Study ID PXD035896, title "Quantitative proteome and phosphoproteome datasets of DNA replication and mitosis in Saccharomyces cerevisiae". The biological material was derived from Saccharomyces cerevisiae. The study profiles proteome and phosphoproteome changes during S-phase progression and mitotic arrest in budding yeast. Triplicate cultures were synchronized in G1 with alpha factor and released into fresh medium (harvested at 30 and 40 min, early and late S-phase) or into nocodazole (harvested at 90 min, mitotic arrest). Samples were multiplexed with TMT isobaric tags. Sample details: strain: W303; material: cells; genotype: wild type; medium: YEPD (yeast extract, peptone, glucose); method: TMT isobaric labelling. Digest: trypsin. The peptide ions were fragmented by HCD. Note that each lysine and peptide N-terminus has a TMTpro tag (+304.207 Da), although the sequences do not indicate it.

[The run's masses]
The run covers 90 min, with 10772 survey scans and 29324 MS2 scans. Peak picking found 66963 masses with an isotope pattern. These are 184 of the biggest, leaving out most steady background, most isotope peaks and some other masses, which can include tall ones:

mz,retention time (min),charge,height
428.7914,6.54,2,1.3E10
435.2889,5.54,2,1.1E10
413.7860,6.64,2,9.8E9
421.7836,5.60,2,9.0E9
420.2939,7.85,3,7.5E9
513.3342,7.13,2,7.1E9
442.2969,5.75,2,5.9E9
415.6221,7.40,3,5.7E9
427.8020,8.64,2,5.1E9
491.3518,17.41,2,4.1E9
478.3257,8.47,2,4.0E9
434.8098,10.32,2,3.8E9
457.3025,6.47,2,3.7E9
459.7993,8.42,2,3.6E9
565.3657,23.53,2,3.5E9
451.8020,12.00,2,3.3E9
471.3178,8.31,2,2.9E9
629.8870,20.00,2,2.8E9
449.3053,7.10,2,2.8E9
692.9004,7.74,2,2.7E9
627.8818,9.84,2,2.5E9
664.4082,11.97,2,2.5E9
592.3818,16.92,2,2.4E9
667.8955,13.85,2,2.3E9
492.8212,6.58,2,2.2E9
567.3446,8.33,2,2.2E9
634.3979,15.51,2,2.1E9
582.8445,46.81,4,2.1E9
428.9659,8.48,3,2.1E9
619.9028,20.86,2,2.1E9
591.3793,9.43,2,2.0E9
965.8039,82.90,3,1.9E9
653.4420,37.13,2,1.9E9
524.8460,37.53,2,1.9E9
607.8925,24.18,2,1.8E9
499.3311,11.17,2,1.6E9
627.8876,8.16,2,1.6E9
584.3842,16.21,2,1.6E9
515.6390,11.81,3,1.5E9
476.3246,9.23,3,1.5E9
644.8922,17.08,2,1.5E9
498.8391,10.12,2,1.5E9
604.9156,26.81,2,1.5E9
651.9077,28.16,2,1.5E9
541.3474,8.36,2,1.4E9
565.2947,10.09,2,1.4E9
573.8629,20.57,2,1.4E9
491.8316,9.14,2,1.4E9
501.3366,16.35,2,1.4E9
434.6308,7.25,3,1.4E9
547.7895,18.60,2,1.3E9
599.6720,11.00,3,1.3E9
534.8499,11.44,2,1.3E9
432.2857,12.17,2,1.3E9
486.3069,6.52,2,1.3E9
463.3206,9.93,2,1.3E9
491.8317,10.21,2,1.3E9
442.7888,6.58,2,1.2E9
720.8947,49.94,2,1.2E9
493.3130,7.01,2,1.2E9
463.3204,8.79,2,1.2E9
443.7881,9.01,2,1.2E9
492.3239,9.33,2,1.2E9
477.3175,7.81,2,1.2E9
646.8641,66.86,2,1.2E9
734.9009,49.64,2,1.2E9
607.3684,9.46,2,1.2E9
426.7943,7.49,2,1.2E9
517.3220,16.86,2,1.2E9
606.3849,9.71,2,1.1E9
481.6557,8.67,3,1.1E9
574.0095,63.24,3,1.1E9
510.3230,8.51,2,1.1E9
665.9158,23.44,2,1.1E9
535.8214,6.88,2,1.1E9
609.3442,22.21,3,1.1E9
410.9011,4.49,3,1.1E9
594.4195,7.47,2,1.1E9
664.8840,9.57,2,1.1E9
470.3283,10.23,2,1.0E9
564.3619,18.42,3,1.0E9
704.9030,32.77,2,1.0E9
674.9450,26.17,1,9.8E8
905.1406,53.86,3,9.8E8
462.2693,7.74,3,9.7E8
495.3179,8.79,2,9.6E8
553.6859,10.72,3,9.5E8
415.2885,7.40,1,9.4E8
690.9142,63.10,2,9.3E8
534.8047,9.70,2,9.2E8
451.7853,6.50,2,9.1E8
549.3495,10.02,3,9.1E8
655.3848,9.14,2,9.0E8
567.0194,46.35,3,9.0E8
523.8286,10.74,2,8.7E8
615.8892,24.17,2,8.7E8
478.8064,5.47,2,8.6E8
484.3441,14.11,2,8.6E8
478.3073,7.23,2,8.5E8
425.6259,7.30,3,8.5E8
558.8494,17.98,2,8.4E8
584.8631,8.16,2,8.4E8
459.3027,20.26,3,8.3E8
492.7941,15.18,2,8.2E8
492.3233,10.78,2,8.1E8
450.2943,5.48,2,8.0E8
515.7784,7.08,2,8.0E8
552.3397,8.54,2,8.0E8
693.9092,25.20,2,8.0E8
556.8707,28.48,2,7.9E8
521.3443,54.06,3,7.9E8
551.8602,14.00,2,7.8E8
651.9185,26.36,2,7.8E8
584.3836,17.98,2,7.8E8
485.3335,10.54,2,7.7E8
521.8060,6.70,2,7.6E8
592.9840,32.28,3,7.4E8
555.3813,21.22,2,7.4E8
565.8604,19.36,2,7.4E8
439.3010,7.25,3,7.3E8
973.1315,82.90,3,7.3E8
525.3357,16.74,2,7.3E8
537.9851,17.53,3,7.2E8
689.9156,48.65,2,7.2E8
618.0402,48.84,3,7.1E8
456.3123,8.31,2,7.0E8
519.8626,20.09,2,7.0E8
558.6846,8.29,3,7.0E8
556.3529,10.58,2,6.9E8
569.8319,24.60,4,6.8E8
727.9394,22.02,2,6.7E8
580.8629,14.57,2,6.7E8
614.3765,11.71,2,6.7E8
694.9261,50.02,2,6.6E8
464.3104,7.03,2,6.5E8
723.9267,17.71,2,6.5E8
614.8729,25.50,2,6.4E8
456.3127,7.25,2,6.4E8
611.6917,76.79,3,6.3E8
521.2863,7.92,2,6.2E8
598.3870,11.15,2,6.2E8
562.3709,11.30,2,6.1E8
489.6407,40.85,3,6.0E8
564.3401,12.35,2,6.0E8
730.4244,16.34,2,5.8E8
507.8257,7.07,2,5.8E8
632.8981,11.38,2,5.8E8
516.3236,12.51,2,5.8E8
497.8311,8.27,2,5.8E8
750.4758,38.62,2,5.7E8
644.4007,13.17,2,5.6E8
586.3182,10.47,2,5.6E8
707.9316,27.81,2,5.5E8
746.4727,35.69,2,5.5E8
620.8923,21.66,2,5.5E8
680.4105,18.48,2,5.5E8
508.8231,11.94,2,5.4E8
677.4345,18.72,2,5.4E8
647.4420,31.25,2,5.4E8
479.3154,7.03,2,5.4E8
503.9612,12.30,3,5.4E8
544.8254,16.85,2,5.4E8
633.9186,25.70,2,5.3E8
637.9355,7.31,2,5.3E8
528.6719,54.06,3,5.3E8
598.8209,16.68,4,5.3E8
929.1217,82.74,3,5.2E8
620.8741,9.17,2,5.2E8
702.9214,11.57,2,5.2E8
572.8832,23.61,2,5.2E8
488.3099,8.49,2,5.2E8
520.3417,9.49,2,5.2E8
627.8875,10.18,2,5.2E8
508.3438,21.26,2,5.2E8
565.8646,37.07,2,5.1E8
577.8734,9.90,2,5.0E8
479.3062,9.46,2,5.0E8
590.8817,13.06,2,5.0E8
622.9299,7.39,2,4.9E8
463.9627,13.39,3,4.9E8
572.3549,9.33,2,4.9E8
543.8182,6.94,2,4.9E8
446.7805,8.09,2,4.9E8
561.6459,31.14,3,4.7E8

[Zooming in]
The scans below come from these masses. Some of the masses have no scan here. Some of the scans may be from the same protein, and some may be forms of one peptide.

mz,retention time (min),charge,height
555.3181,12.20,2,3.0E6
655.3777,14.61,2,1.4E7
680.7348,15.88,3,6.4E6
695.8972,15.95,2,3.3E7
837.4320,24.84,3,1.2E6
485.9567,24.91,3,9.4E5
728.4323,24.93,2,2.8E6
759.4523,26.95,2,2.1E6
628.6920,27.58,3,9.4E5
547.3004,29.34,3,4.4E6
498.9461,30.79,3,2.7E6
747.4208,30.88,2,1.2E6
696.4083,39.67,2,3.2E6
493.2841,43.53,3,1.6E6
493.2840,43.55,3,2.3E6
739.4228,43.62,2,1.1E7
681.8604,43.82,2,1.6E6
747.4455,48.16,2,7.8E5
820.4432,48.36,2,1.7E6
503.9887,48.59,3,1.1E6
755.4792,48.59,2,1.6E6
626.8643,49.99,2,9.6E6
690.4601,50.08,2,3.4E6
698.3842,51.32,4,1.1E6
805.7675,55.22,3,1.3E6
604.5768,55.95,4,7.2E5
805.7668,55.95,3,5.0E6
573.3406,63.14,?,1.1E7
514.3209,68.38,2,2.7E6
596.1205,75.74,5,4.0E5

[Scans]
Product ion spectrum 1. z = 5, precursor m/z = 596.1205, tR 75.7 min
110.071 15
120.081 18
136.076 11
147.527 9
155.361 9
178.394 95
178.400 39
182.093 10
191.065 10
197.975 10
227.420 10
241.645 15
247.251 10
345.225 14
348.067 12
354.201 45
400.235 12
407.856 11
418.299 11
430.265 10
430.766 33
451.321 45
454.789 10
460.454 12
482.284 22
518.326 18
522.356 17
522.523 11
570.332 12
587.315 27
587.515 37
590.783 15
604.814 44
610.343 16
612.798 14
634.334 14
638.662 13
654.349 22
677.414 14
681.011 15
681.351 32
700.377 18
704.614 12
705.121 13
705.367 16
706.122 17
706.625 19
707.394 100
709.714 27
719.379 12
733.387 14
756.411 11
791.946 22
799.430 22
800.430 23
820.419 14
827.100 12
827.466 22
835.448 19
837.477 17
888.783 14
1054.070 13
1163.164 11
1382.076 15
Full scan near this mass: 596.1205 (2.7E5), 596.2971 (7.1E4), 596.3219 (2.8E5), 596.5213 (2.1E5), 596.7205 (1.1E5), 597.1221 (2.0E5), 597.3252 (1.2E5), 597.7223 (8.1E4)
Matched peaks: no assignments
Putative IDs: no confident match

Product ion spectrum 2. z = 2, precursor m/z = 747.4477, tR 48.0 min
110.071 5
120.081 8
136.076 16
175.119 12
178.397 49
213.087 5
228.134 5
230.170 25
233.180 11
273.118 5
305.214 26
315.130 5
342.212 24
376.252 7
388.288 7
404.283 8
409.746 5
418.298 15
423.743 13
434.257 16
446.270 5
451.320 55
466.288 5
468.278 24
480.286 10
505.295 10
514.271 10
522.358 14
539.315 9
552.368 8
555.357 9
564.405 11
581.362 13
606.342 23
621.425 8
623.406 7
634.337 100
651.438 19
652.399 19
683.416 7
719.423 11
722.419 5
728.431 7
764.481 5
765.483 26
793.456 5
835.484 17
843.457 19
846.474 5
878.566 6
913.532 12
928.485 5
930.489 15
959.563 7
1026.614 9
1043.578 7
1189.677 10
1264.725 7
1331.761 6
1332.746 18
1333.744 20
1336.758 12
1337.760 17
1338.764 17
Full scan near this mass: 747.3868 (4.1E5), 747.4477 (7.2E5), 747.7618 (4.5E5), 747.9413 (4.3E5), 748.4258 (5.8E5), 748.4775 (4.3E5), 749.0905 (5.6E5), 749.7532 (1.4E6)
Matched peaks:
451.320	y1 +K
564.405	y2 +L
651.438	y3 +S
913.532	y5 +FD
1026.614	y6 +I
468.278	b1 +Y
581.362	b2 +I
728.431	b3 +F
843.457	b4 +D
930.489	b5 +S
1043.578	b6 +L
505.295	y6-NH3(2+)
120.081	immonium F
136.076	immonium Y
305.214	cleaved tag
Putative IDs: {"YIFDSLK": "99%"}
Source protein: Biogenesis of lysosome-related organelles complex 1 subunit KXD1 (KXD1, P53158)

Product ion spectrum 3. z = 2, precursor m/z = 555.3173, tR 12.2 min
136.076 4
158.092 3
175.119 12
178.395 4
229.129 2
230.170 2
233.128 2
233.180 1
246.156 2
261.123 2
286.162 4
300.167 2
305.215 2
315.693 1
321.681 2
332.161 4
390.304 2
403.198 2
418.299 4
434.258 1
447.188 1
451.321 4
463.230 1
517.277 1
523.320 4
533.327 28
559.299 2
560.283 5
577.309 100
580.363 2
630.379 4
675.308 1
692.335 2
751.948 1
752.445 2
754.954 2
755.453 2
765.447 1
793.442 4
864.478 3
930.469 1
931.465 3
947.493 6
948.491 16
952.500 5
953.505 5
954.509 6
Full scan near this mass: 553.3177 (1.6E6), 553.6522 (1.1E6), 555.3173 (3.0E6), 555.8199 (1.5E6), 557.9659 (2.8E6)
Matched peaks:
175.119	y1 +R
246.156	y2 +A
577.309	y5 +PYA
692.335	y6 +D
418.299	b1 +I
533.327	b2 +D
630.379	b3 +P
793.442	b4 +Y
864.478	b5 +A
158.092	y1-NH3
229.129	y2-NH3
300.167	y3-NH3
463.230	y4-NH3
560.283	y5-NH3
675.308	y6-NH3
390.304	a1
765.447	a4
233.128	int PY-CO
261.123	int PY
332.161	int PYA
403.198	int PYAA
447.188	int DPYA
136.076	immonium Y
305.215	cleaved tag
Putative IDs: {"IDPYAAR": "99%"}
Source protein: Mitochondrial intermembrane space cysteine motif-containing protein MIX23 (MIX23, P38162)

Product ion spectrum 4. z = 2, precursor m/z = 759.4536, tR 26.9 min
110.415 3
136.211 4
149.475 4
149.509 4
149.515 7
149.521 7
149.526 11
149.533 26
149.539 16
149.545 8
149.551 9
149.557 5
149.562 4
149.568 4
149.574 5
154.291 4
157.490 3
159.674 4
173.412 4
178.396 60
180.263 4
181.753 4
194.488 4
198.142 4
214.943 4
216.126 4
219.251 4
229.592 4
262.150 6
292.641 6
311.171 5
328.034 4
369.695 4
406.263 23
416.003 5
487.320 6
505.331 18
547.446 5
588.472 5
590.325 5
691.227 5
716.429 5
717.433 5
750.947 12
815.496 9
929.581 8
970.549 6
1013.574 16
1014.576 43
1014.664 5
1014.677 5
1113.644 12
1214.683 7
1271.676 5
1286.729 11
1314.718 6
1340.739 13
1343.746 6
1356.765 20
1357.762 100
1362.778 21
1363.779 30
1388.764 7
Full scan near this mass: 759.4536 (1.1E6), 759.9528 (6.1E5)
Matched peaks:
262.150	y2 +SR
590.325	y6
1013.574	y10
406.263	b1 +T
505.331	b2 +V
716.429	b4 +PN
815.496	b5 +V
487.320	b2-H2O
750.947	parent-NH3(2+)
Putative IDs: {"TVPNVIIGGTSR": "90%"}
Source protein: Monothiol glutaredoxin-7 (GRX7, P38068)

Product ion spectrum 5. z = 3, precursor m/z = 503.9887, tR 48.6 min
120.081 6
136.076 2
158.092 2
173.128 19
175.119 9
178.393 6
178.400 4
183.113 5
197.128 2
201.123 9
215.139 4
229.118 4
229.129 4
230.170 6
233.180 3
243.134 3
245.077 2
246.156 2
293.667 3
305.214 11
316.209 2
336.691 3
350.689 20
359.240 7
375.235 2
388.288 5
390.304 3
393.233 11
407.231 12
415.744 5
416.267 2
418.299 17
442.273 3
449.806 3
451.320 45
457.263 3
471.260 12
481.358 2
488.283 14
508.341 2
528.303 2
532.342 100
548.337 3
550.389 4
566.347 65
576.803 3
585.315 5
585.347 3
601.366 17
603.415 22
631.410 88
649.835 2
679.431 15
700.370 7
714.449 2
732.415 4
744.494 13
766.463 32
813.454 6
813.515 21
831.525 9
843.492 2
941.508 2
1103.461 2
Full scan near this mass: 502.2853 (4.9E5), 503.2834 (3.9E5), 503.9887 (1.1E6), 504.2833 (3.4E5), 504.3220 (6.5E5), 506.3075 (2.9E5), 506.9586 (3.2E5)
Matched peaks:
451.320	y1 +K
566.347	y2 +D
679.431	y3 +L
766.463	y4 +S
418.299	b1 +L
532.342	b2 +N
631.410	b3 +V
744.494	b4 +L
831.525	b5 +S
548.337	y2-H2O
813.515	b5-H2O
390.304	a1
603.415	a3
173.128	int LS-CO
183.113	int LS-H2O
201.123	int LS
229.118	int LD
305.214	cleaved tag
Putative IDs: {"LNVLSLDK": "99%"}
Source protein: Calcium-transporting ATPase 1 (PMR1, P13586)

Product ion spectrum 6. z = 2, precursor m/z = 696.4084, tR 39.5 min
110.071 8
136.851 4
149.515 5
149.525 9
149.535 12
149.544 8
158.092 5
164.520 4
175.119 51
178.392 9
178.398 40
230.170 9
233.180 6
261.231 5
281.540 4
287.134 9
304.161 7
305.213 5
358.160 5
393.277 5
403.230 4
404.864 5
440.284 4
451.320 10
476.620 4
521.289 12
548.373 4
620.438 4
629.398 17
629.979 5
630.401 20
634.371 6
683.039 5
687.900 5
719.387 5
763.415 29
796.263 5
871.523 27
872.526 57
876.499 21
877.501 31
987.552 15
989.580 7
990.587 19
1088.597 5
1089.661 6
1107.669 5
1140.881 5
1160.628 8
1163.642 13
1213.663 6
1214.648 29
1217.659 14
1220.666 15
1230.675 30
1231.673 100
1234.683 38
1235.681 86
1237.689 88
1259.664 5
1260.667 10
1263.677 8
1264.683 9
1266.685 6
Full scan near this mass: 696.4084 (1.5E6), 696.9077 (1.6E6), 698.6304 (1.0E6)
Matched peaks:
175.119	y1 +R
304.161	y2 +E
403.230	y3 +V
629.398	y5 +LL
871.523	y7 +LE
521.289	b2 +TD
634.371	b3 +L
763.415	b4 +E
876.499	b5 +L
989.580	b6 +L
158.092	y1-NH3
287.134	y2-NH3
687.900	parent-NH3(2+)
305.213	cleaved tag
Putative IDs: {"TDLELLVER": "99%"}
Source protein: 26S proteasome regulatory subunit RPN1 (RPN1, P38764)

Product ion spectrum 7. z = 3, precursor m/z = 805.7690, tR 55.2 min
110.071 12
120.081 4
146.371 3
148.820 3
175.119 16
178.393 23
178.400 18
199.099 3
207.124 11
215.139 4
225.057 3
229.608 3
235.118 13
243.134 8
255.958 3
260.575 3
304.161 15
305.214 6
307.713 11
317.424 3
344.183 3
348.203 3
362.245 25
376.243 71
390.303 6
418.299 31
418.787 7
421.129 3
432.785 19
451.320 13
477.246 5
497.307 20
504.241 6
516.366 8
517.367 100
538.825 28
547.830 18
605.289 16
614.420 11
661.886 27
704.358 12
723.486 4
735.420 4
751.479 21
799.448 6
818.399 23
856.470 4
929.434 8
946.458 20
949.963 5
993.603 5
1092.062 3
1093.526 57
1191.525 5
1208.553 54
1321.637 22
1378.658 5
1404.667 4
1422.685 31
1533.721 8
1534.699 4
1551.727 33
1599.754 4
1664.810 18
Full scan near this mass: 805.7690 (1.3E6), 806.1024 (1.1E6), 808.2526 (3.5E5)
Matched peaks:
175.119	y1 +R
304.161	y2 +E
504.241	y4 +AE
605.289	y5 +T
704.358	y6 +V
818.399	y7 +N
946.458	y8 +Q
1093.526	y9 +F
1208.553	y10 +D
1321.637	y11 +L
1422.685	y12 +T
1551.727	y13 +E
1664.810	y14 +L
949.963	y16(2+) +PH
418.299	b1 +L
517.367	b2 +V
614.420	b3 +P
751.479	b4 +H
376.243	b4(2+)
432.785	b5(2+) +L
993.603	b6 +E
497.307	b6(2+)
547.830	b7(2+) +T
661.886	b9(2+) +LD
735.420	b10(2+) +F
799.448	b11(2+) +Q
856.470	b12(2+) +N
929.434	y8-NH3
1191.525	y10-NH3
1404.667	y12-H2O
1533.721	y13-H2O
1534.699	y13-NH3
538.825	b7-H2O(2+)
390.303	a1
723.486	a4
207.124	int PH-CO
215.139	int TL
235.118	int PH
243.134	int LE
344.183	int LET
348.203	int PHL
477.246	int PHLE
110.071	immonium H
120.081	immonium F
305.214	cleaved tag
Putative IDs: {"LVPHLETLDFQNVTAEER": "99%"}
Source protein: U2 small nuclear ribonucleoprotein A' (LEA1, Q08963)

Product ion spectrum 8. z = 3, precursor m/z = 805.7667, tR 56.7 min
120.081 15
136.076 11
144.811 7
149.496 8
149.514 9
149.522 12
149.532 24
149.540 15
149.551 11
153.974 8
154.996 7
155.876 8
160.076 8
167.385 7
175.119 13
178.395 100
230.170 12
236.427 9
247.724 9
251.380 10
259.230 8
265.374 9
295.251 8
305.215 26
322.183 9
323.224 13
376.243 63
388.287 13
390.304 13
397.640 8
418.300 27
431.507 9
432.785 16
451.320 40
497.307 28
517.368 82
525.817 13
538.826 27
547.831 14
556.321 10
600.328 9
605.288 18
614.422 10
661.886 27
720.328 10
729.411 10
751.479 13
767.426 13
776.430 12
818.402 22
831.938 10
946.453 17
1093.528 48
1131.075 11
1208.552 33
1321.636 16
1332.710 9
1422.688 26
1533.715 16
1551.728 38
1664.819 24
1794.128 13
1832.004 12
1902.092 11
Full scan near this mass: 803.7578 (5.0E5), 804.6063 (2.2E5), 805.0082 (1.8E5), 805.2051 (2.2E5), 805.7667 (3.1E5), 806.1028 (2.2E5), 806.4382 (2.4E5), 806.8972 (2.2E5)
The same precursor as scan 7, but 2 min later. Shared peaks include that scan's y7, y8, y9, y10, y11, y12, y13 and y14.
Matched peaks:
175.119	y1 +R
605.288	y5
818.402	y7 +NV
946.453	y8 +Q
1093.528	y9 +F
1208.552	y10 +D
1321.636	y11 +L
1422.688	y12 +T
1551.728	y13 +E
1664.819	y14 +L
418.300	b1 +L
517.368	b2 +V
614.422	b3 +P
751.479	b4 +H
376.243	b4(2+)
432.785	b5(2+) +L
497.307	b6(2+) +E
547.831	b7(2+) +T
661.886	b9(2+) +LD
1533.715	y13-H2O
538.826	b7-H2O(2+)
390.304	a1
120.081	immonium F
305.215	cleaved tag
Putative IDs: {"LVPHLETLDFQNVTAEER": "99%"}
Source protein: U2 small nuclear ribonucleoprotein A' (LEA1, Q08963)

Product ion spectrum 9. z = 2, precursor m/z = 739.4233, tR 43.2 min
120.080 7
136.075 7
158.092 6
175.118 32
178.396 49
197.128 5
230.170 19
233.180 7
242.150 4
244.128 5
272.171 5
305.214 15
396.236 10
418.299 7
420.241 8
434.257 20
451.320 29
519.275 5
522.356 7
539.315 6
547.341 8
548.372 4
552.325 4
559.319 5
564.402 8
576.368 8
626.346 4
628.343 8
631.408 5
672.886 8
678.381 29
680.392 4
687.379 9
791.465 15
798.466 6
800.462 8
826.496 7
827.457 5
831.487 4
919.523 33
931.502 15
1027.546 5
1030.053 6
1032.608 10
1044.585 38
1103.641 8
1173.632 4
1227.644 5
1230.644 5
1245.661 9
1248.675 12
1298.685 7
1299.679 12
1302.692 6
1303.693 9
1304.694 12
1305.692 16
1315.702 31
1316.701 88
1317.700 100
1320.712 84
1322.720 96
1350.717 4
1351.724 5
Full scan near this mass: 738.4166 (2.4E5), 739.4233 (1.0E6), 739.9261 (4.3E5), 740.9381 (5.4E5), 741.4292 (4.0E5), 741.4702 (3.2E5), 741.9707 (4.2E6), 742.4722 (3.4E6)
Matched peaks:
175.118	y1 +R
559.319	y5
687.379	y6 +Q
800.462	y7 +L
931.502	y8 +M
1044.585	y9 +L
434.257	b1 +E
547.341	b2 +L
678.381	b3 +M
791.465	b4 +L
919.523	b5 +Q
1032.608	b6 +L
1103.641	b7 +A
158.092	y1-NH3
305.214	cleaved tag
Putative IDs: {"ELMLQLAAER": "99%"}
Source protein: SAGA complex/transcription factor TFIID complex subunit TAF9 (TAF9, Q05027)

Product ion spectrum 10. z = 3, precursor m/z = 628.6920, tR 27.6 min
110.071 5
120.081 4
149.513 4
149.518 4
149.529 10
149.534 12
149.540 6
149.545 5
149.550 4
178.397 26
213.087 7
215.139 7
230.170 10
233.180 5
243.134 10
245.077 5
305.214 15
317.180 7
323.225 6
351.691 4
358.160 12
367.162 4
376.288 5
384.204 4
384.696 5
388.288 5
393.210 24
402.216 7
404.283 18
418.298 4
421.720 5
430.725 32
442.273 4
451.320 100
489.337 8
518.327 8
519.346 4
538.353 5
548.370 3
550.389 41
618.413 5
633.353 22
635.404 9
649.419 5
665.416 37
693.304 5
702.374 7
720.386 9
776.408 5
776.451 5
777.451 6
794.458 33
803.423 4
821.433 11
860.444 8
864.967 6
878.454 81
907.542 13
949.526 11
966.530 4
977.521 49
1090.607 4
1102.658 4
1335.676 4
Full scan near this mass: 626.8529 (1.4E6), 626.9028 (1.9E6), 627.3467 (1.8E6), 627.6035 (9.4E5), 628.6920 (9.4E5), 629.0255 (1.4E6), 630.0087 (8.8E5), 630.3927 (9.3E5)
Matched peaks:
451.320	y1 +K
550.389	y2 +V
665.416	y3 +D
794.458	y4 +E
907.542	y5 +I
404.283	b1 +V
518.327	b2 +N
633.353	b3 +D
720.386	b4 +S
821.433	b5 +T
878.454	b6 +G
977.521	b7 +V
1090.607	b8 +I
776.451	y4-H2O
702.374	b4-H2O
803.423	b5-H2O
860.444	b6-H2O
376.288	a1
949.526	a7
215.139	int IE-CO
243.134	int IE
245.077	int ED
358.160	int IED
305.214	cleaved tag
Putative IDs: {"VNDSTGVIEDVK": "99%"}
Source protein: Iron sulfur cluster assembly protein 1, mitochondrial (ISU1, Q03020)

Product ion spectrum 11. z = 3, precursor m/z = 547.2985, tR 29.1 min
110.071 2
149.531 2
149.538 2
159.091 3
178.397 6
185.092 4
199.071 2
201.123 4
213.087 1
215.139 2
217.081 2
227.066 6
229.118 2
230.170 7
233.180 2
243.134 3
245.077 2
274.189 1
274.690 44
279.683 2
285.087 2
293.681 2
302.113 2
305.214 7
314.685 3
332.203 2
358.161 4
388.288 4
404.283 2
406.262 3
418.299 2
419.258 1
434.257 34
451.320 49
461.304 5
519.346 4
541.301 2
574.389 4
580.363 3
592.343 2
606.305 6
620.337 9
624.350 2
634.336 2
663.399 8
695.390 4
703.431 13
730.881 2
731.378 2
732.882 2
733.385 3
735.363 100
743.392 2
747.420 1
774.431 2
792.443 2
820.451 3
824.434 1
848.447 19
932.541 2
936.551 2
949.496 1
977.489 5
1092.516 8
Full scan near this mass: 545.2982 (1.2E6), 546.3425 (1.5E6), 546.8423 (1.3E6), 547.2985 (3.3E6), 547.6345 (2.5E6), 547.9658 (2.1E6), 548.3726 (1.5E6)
Matched peaks:
451.320	y1 +K
274.690	y2(2+) +P
663.399	y3 +D
332.203	y3(2+)
792.443	y4 +E
434.257	b1 +E
620.337	b2 +W
735.363	b3 +D
848.447	b4 +L
977.489	b5 +E
1092.516	b6 +D
774.431	y4-H2O
406.262	a1
592.343	a2
820.451	a4
949.496	a5
541.301	parent-H2O(3+)
185.092	int DP-CO
201.123	int DL-CO
213.087	int DP
215.139	int LE-CO
217.081	int ED-CO
227.066	int ED-H2O
229.118	int DL
243.134	int LE
245.077	int ED
302.113	int WD
358.161	int DLE
159.091	immonium W
305.214	cleaved tag
Putative IDs: {"EWDLEDPK": "99%"}
Source protein: SAGA complex/transcription factor TFIID complex subunit TAF9 (TAF9, Q05027)

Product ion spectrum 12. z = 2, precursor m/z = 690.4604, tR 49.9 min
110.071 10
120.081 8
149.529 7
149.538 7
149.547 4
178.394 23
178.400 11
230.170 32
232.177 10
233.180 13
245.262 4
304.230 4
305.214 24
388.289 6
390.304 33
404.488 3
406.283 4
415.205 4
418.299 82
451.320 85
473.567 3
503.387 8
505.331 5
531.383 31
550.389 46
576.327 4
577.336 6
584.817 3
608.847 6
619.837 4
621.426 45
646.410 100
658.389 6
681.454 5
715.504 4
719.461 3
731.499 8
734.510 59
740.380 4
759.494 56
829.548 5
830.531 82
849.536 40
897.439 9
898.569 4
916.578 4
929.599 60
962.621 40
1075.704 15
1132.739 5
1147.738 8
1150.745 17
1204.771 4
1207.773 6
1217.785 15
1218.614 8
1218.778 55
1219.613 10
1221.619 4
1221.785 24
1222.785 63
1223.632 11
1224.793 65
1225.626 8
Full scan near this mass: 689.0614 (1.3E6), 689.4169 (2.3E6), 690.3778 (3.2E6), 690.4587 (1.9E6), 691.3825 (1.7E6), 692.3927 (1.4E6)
Matched peaks:
451.320	y1 +K
550.389	y2 +V
621.426	y3 +A
734.510	y4 +L
849.536	y5 +D
962.621	y6 +I
418.299	b1 +L
531.383	b2 +I
646.410	b3 +D
759.494	b4 +L
830.531	b5 +A
929.599	b6 +V
390.304	a1
503.387	a2
731.499	a4
681.454	parent-H2O(2+)
305.214	cleaved tag
Putative IDs: {"LIDLAVK": "99%"}
Source protein: Coatomer subunit beta (SEC26, P41810)

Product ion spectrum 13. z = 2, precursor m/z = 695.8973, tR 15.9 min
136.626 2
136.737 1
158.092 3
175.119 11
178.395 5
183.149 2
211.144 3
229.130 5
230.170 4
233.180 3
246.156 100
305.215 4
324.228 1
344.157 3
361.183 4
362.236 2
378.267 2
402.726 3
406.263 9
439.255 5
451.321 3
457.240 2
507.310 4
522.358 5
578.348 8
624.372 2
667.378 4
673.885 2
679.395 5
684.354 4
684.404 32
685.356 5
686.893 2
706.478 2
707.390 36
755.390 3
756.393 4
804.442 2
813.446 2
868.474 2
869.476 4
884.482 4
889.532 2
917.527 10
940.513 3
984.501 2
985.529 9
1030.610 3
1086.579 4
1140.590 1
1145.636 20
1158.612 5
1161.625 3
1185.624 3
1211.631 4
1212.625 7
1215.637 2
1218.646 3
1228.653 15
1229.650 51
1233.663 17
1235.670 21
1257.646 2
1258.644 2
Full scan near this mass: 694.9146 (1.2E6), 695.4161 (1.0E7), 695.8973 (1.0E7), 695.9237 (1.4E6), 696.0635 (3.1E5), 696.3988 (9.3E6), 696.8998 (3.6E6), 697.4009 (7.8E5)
Matched peaks:
175.119	y1 +R
246.156	y2 +A
361.183	y3 +D
684.404	y6 +PLI
813.446	y7 +E
884.482	y8 +A
985.529	y9 +T
406.263	b1 +T
507.310	b2 +T
578.348	b3 +A
707.390	b4 +E
804.442	b5 +P
917.527	b6 +L
1030.610	b7 +I
1145.636	b8 +D
158.092	y1-NH3
229.130	y2-NH3
344.157	y3-NH3
457.240	y4-NH3
667.378	y6-NH3
378.267	a1
679.395	a4
889.532	a6
686.893	parent-H2O(2+)
183.149	int PL-CO
211.144	int PL
324.228	int PLI
439.255	int PLID
305.215	cleaved tag
Putative IDs: {"TTAEPLIDAR": "99%"}
Source protein: Mitochondrial intermembrane space cysteine motif-containing protein MIX23 (MIX23, P38162)
Likely also present: TYDAIAK [z=2] - y1 451.321, y2 522.358, b3 684.354, y4 706.478, b4 755.390, b5 868.474

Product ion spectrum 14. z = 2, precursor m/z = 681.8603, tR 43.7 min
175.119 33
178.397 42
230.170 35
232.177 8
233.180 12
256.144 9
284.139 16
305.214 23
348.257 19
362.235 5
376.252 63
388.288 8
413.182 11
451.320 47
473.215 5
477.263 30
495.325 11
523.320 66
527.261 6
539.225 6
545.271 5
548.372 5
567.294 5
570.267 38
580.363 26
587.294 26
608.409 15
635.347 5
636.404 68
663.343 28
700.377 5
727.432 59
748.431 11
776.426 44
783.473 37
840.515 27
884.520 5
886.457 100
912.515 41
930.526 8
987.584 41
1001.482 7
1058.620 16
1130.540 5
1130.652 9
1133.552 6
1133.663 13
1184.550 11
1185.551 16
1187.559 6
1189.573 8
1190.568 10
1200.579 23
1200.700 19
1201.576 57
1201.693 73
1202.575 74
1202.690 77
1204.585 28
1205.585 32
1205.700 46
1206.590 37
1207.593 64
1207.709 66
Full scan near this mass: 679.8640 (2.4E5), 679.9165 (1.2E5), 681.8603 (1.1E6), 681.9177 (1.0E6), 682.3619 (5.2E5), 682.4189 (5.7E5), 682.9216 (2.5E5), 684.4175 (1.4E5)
Matched peaks:
175.119	y1 +R
587.294	y4 +PWE
700.377	y5 +L
886.457	y6 +W
1001.482	y7 +D
362.235	b1 +G
477.263	b2 +D
663.343	b3 +W
776.426	b4 +L
473.215	y3-NH3
570.267	y4-NH3
635.347	a3
748.431	a4
305.214	cleaved tag
Putative IDs: {"GDWLPWER": "98%"}
Source protein: ER membrane protein complex subunit 4 (EMC4, P53073)

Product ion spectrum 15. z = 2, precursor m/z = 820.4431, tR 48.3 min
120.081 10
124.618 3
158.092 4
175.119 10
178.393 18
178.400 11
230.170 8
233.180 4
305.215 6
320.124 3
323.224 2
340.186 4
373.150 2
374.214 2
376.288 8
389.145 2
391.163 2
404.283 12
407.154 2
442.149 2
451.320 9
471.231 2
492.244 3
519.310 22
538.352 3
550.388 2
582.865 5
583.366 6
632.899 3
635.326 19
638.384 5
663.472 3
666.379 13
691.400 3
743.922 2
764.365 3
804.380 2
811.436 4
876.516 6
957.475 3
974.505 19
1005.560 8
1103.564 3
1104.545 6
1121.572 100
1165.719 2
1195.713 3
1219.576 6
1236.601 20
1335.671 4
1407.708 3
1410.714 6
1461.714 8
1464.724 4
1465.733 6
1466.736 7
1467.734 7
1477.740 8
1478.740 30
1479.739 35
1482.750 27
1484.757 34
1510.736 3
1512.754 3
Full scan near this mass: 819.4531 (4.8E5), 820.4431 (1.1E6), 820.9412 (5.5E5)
Matched peaks:
175.119	y1 +R
374.214	y3 +QA
635.326	y5 +FN
764.365	y6 +E
974.505	y8 +PI
1121.572	y9 +F
1236.601	y10 +D
404.283	b1 +V
519.310	b2 +D
666.379	b3 +F
876.516	b5 +PI
1005.560	b6 +E
158.092	y1-NH3
471.231	y4-NH3
957.475	y8-NH3
1103.564	y9-H2O
1104.545	y9-NH3
1219.576	y10-NH3
376.288	a1
638.384	a3
811.436	parent-H2O(2+)
340.186	int PIE
373.150	int EFN-H2O
391.163	int EFN
120.081	immonium F
305.215	cleaved tag
Putative IDs: {"VDFPIEFNQAR": "99%"}
Source protein: Biogenesis of lysosome-related organelles complex 1 subunit KXD1 (KXD1, P53158)

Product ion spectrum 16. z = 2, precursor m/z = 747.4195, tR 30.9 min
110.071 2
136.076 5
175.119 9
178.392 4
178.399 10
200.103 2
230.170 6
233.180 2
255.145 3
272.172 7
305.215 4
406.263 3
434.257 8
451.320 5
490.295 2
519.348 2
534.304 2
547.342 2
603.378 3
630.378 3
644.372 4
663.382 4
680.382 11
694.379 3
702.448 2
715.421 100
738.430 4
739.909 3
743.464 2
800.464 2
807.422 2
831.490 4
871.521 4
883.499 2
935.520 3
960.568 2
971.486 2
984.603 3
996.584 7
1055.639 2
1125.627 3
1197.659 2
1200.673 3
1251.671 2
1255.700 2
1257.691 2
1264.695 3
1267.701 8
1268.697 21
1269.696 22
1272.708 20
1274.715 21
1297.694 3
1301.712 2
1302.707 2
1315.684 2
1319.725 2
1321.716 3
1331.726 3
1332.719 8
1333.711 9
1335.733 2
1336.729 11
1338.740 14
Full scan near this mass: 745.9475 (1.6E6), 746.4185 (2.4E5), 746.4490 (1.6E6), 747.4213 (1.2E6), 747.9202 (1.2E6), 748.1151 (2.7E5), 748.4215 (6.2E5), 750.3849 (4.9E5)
Compared with scan 9, this peptide measures about 15.99 Da heavier. Recurring here: scan 9's b1, b2, y1 and y7. Moved by the same mass: scan 9's b3 to 694.379, b5 to 935.520.
Matched peaks:
175.119	y1 +R
800.464	y7
434.257	b1 +E
547.342	b2 +L
694.379	b3 +M(+15.99)
935.520	b5 +LQ
1319.725	b9
883.499	y8-CH4SO
996.584	y9-CH4SO
630.378	b3-CH4SO
743.464	b4-CH4SO
871.521	b5-CH4SO
984.603	b6-CH4SO
1055.639	b7-CH4SO
1301.712	b9-H2O
406.263	a1
519.348	a2
715.421	parent-CH4SO(2+)
305.215	cleaved tag
1302.707	b9-H2O+i
Putative IDs: {"ELM(+15.99)LQLAAER": "90%"}
Source protein: SAGA complex/transcription factor TFIID complex subunit TAF9 (TAF9, Q05027)

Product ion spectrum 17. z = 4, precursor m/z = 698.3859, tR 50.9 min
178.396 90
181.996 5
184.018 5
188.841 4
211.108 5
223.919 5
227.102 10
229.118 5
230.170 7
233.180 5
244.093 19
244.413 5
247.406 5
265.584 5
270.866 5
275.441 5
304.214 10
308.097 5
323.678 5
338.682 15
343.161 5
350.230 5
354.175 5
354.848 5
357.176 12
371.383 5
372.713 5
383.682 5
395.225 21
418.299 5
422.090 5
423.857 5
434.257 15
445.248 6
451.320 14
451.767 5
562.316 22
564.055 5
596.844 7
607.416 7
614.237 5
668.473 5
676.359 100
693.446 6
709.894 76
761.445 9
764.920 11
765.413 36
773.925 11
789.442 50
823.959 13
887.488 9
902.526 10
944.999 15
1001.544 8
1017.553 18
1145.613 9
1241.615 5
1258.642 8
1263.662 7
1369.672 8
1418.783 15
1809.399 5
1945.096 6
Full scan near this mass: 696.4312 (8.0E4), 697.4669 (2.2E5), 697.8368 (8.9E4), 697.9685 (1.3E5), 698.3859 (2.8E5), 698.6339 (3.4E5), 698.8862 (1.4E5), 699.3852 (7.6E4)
Matched peaks:
451.320	y1 +K
607.416	y2 +R
304.214	y2(2+)
596.844	y7(2+)
1418.783	y9 +PE
709.894	y9(2+)
773.925	y10(2+) +Q
887.488	y12(2+) +QV
944.999	y13(2+) +D
1001.544	y14(2+) +L
434.257	b1 +E
562.316	b2 +Q
676.359	b3 +N
789.442	b4 +I
902.526	b5 +L
1017.553	b6 +D
1145.613	b7 +Q
764.920	y10-H2O(2+)
765.413	y10-NH3(2+)
761.445	a4
227.102	int PE
229.118	int LD
244.093	int DQ
343.161	int DQV
357.176	int LDQ
Putative IDs: {"EQNILDQVQPEIEEVDRK": "99%"}
Source protein: SMY2 homolog 2 (SYH1, Q02875)

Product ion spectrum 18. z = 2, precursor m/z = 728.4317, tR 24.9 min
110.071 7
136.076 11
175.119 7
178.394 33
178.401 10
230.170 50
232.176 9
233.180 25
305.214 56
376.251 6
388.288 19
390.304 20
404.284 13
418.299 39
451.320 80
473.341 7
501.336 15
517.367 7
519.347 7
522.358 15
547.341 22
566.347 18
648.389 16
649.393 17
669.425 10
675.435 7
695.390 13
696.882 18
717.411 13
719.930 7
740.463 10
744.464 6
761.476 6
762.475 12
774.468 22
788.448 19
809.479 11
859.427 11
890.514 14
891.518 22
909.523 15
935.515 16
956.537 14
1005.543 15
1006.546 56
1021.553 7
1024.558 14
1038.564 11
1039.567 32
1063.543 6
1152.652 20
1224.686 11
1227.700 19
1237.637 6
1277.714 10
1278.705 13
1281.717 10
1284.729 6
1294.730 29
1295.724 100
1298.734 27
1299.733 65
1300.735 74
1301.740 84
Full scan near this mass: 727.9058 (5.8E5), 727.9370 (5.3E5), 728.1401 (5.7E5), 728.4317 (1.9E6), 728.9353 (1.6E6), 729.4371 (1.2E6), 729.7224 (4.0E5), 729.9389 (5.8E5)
Matched peaks:
451.320	y1 +K
566.347	y2 +D
695.390	y3 +E
909.523	y5 +TL
1038.564	y6 +E
418.299	b1 +I
547.341	b2 +E
648.389	b3 +T
761.476	b4 +L
890.514	b5 +E
1005.543	b6 +D
891.518	y5-H2O
390.304	a1
519.347	a2
305.214	cleaved tag
Putative IDs: {"IETLEDK": "99%"}
Source protein: Prefoldin subunit 4 (GIM3, P53900)

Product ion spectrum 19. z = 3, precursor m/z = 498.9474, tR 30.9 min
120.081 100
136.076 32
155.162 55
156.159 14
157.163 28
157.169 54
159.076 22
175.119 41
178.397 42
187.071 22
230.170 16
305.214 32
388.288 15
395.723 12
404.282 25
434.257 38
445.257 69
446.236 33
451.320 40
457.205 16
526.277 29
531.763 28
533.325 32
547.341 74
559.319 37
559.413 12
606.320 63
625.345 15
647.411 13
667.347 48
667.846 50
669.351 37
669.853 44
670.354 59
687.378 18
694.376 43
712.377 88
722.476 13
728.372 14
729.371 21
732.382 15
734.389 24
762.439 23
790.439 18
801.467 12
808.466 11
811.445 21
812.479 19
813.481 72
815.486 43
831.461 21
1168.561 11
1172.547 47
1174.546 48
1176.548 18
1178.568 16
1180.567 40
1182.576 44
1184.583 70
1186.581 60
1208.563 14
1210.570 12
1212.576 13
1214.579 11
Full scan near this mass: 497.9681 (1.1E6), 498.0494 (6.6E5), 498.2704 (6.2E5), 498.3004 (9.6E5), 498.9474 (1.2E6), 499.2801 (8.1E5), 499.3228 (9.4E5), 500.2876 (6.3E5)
Matched peaks:
175.119	y1 +R
446.236	y4 +AAE
559.319	y5 +L
687.378	y6 +Q
434.257	b1 +E
547.341	b2 +L
694.376	b3 +M(+15.99)
670.354	y6-NH3
305.214	cleaved tag
Putative IDs: {"ELM(+15.99)LQLAAER with an M+1 precursor": "90%"}
Source protein: SAGA complex/transcription factor TFIID complex subunit TAF9 (TAF9, Q05027)

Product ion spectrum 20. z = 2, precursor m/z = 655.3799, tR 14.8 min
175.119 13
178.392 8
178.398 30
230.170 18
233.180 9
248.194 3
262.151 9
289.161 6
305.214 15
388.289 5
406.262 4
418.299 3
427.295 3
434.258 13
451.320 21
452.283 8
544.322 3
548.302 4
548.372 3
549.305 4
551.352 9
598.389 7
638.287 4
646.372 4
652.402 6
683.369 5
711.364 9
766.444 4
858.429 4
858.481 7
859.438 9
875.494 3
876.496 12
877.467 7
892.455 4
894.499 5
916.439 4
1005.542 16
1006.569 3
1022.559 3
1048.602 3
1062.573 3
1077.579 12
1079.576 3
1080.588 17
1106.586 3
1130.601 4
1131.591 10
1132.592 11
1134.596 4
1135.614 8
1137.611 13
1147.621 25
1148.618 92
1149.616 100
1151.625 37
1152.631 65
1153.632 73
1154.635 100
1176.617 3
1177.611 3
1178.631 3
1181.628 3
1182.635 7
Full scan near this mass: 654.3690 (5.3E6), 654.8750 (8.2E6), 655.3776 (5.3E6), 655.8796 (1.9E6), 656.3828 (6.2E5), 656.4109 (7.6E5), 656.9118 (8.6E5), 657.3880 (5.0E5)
Matched peaks:
175.119	y1 +R
544.322	y4 +QQL
858.481	y7 +VTN
452.283	b1 +F
551.352	b2 +V
652.402	b3 +T
766.444	b4 +N
894.499	b5 +Q
1022.559	b6 +Q
876.496	b5-H2O
877.467	b5-NH3
1005.542	b6-NH3
646.372	parent-H2O(2+)
305.214	cleaved tag
Putative IDs: {"FVTNQQLR": "90%"}
Source protein: Zinc finger protein FZF1 (FZF1, P32805)

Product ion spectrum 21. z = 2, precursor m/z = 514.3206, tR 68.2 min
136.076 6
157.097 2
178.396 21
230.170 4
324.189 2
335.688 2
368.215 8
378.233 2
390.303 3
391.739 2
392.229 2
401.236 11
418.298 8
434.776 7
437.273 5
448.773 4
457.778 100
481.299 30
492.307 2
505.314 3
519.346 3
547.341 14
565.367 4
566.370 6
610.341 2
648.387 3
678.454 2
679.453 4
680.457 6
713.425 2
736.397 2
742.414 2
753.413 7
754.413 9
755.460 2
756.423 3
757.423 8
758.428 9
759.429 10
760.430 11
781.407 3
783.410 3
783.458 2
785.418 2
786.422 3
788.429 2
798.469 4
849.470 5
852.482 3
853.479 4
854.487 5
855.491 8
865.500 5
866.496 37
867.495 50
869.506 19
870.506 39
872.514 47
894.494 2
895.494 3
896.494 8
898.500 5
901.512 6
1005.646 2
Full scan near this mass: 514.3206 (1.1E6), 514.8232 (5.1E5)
Matched peaks: no assignments
Putative IDs: unidentified

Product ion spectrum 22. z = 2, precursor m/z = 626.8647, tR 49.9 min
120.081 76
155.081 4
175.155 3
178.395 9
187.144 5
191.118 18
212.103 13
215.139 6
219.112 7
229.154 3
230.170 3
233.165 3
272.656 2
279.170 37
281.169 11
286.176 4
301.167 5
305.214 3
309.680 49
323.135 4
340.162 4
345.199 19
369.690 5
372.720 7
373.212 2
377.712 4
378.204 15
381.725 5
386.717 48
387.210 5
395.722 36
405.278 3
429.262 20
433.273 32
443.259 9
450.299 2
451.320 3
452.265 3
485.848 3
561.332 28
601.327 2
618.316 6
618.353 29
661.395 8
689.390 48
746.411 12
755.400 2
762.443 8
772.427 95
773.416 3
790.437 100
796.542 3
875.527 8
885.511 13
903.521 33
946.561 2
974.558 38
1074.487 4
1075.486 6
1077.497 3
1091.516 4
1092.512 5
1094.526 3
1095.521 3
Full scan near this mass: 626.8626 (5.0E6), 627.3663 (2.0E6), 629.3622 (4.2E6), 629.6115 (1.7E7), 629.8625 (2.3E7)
Matched peaks:
279.170	y2 +FL
433.273	b1 +Q
561.332	b2 +Q
618.353	b3 +G
689.390	b4 +A
790.437	b5 +T
903.521	b6 +L
974.558	b7 +A
601.327	b3-NH3
772.427	b5-H2O
773.416	b5-NH3
885.511	b6-H2O
405.278	a1
661.395	a4
762.443	a5
875.527	a6
946.561	a7
187.144	int TL-CO
191.118	int AF-CO
215.139	int TL
219.112	int AF
286.176	int ATL
120.081	immonium F
305.214	cleaved tag
Putative IDs: {"QQGATLAFL": "99%"}
Source protein: Aspartate--tRNA ligase, cytoplasmic (DPS1, P04802)

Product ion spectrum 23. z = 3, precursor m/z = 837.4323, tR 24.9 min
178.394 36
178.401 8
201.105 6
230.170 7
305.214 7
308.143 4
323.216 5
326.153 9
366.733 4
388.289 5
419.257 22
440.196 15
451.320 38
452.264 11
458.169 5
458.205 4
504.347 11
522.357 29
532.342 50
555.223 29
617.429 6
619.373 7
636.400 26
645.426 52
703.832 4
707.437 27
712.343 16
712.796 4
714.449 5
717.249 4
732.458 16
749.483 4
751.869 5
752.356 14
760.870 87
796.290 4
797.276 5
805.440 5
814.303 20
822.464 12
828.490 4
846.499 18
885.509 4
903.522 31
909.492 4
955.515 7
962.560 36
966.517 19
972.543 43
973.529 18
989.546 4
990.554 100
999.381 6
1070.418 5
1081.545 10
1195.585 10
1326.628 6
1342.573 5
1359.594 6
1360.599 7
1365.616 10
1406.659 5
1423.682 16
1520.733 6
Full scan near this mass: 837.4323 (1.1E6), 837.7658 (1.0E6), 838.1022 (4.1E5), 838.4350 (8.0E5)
Matched peaks:
451.320	y1 +K
522.357	y2 +A
636.400	y3 +N
707.437	y4 +A
822.464	y5 +D
909.492	y6 +S
966.517	y7 +G
1081.545	y8 +D
1195.585	y9 +N
1326.628	y10 +M
1423.682	y11 +P
712.343	y11(2+)
1520.733	y12 +P
760.870	y12(2+)
419.257	b1 +N
532.342	b2 +L
645.426	b3 +L
732.458	b4 +S
846.499	b5 +N
903.522	b6 +G
990.554	b7 +S
619.373	y3-NH3
805.440	y5-NH3
1406.659	y11-NH3
703.832	y11-NH3(2+)
751.869	y12-H2O(2+)
752.356	y12-NH3(2+)
714.449	b4-H2O
828.490	b5-H2O
885.509	b6-H2O
972.543	b7-H2O
973.529	b7-NH3
504.347	a2
617.429	a3
962.560	a7
326.153	int PPM
440.196	int PPMN
458.169	int PMND
555.223	int PPMND
305.214	cleaved tag
Putative IDs: {"NLLSNGSPPMNDGSDANAK": "99%"}
Source protein: mRNA-capping enzyme subunit beta (CET1, O13297)

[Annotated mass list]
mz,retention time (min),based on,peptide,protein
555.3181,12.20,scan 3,IDPYAAR,MIX23
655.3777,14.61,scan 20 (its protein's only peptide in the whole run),FVTNQQLR,FZF1 (rests on one peptide)
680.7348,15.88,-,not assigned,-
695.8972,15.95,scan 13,TTAEPLIDAR,MIX23
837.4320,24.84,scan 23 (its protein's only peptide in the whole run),NLLSNGSPPMNDGSDANAK,CET1 (rests on one peptide)
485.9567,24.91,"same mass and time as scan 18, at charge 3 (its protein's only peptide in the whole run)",IETLEDK,GIM3 (rests on one peptide)
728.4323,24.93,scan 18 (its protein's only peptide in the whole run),IETLEDK,GIM3 (rests on one peptide)
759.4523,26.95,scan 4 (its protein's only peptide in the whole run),TVPNVIIGGTSR,GRX7 (rests on one peptide)
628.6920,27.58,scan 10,VNDSTGVIEDVK,ISU1
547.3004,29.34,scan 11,EWDLEDPK,TAF9
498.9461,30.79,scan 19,ELM(+15.99)LQLAAER with an M+1 precursor,TAF9
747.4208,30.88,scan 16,ELM(+15.99)LQLAAER,TAF9
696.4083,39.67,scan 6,TDLELLVER,RPN1
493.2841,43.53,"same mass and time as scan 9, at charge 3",ELMLQLAAER,TAF9
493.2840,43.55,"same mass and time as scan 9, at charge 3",ELMLQLAAER,TAF9
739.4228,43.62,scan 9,ELMLQLAAER,TAF9
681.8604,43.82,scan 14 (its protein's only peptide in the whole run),GDWLPWER,EMC4 (rests on one peptide)
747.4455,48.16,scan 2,YIFDSLK,KXD1
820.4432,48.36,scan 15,VDFPIEFNQAR,KXD1
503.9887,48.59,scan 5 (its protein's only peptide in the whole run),LNVLSLDK,PMR1 (rests on one peptide)
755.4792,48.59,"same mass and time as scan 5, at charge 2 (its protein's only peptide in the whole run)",LNVLSLDK,PMR1 (rests on one peptide)
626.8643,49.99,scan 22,QQGATLAFL,DPS1
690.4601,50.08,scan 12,LIDLAVK,SEC26
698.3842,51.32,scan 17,EQNILDQVQPEIEEVDRK,SYH1
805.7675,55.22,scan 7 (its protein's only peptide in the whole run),LVPHLETLDFQNVTAEER,LEA1 (rests on one peptide)
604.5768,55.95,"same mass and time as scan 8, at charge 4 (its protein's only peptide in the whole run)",LVPHLETLDFQNVTAEER,LEA1 (rests on one peptide)
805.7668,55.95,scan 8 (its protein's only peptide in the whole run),LVPHLETLDFQNVTAEER,LEA1 (rests on one peptide)
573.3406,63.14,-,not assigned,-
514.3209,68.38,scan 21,not assigned,-
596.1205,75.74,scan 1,not assigned,-

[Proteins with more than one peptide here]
- Scans 2 and 15: 2 peptides of Biogenesis of lysosome-related organelles complex 1 subunit KXD1 (KXD1, P53158). These scans cover residues 111-117 and 194-204 of its 218 residues.
- Scans 3 and 13: 2 peptides of Mitochondrial intermembrane space cysteine motif-containing protein MIX23 (MIX23, P38162). These scans cover residues 120-136 of its 196 residues.
- Scans 9, 11, 16 and 19: 2 peptides of SAGA complex/transcription factor TFIID complex subunit TAF9 (TAF9, Q05027). These scans cover residues 112-121 and 148-155 of its 157 residues.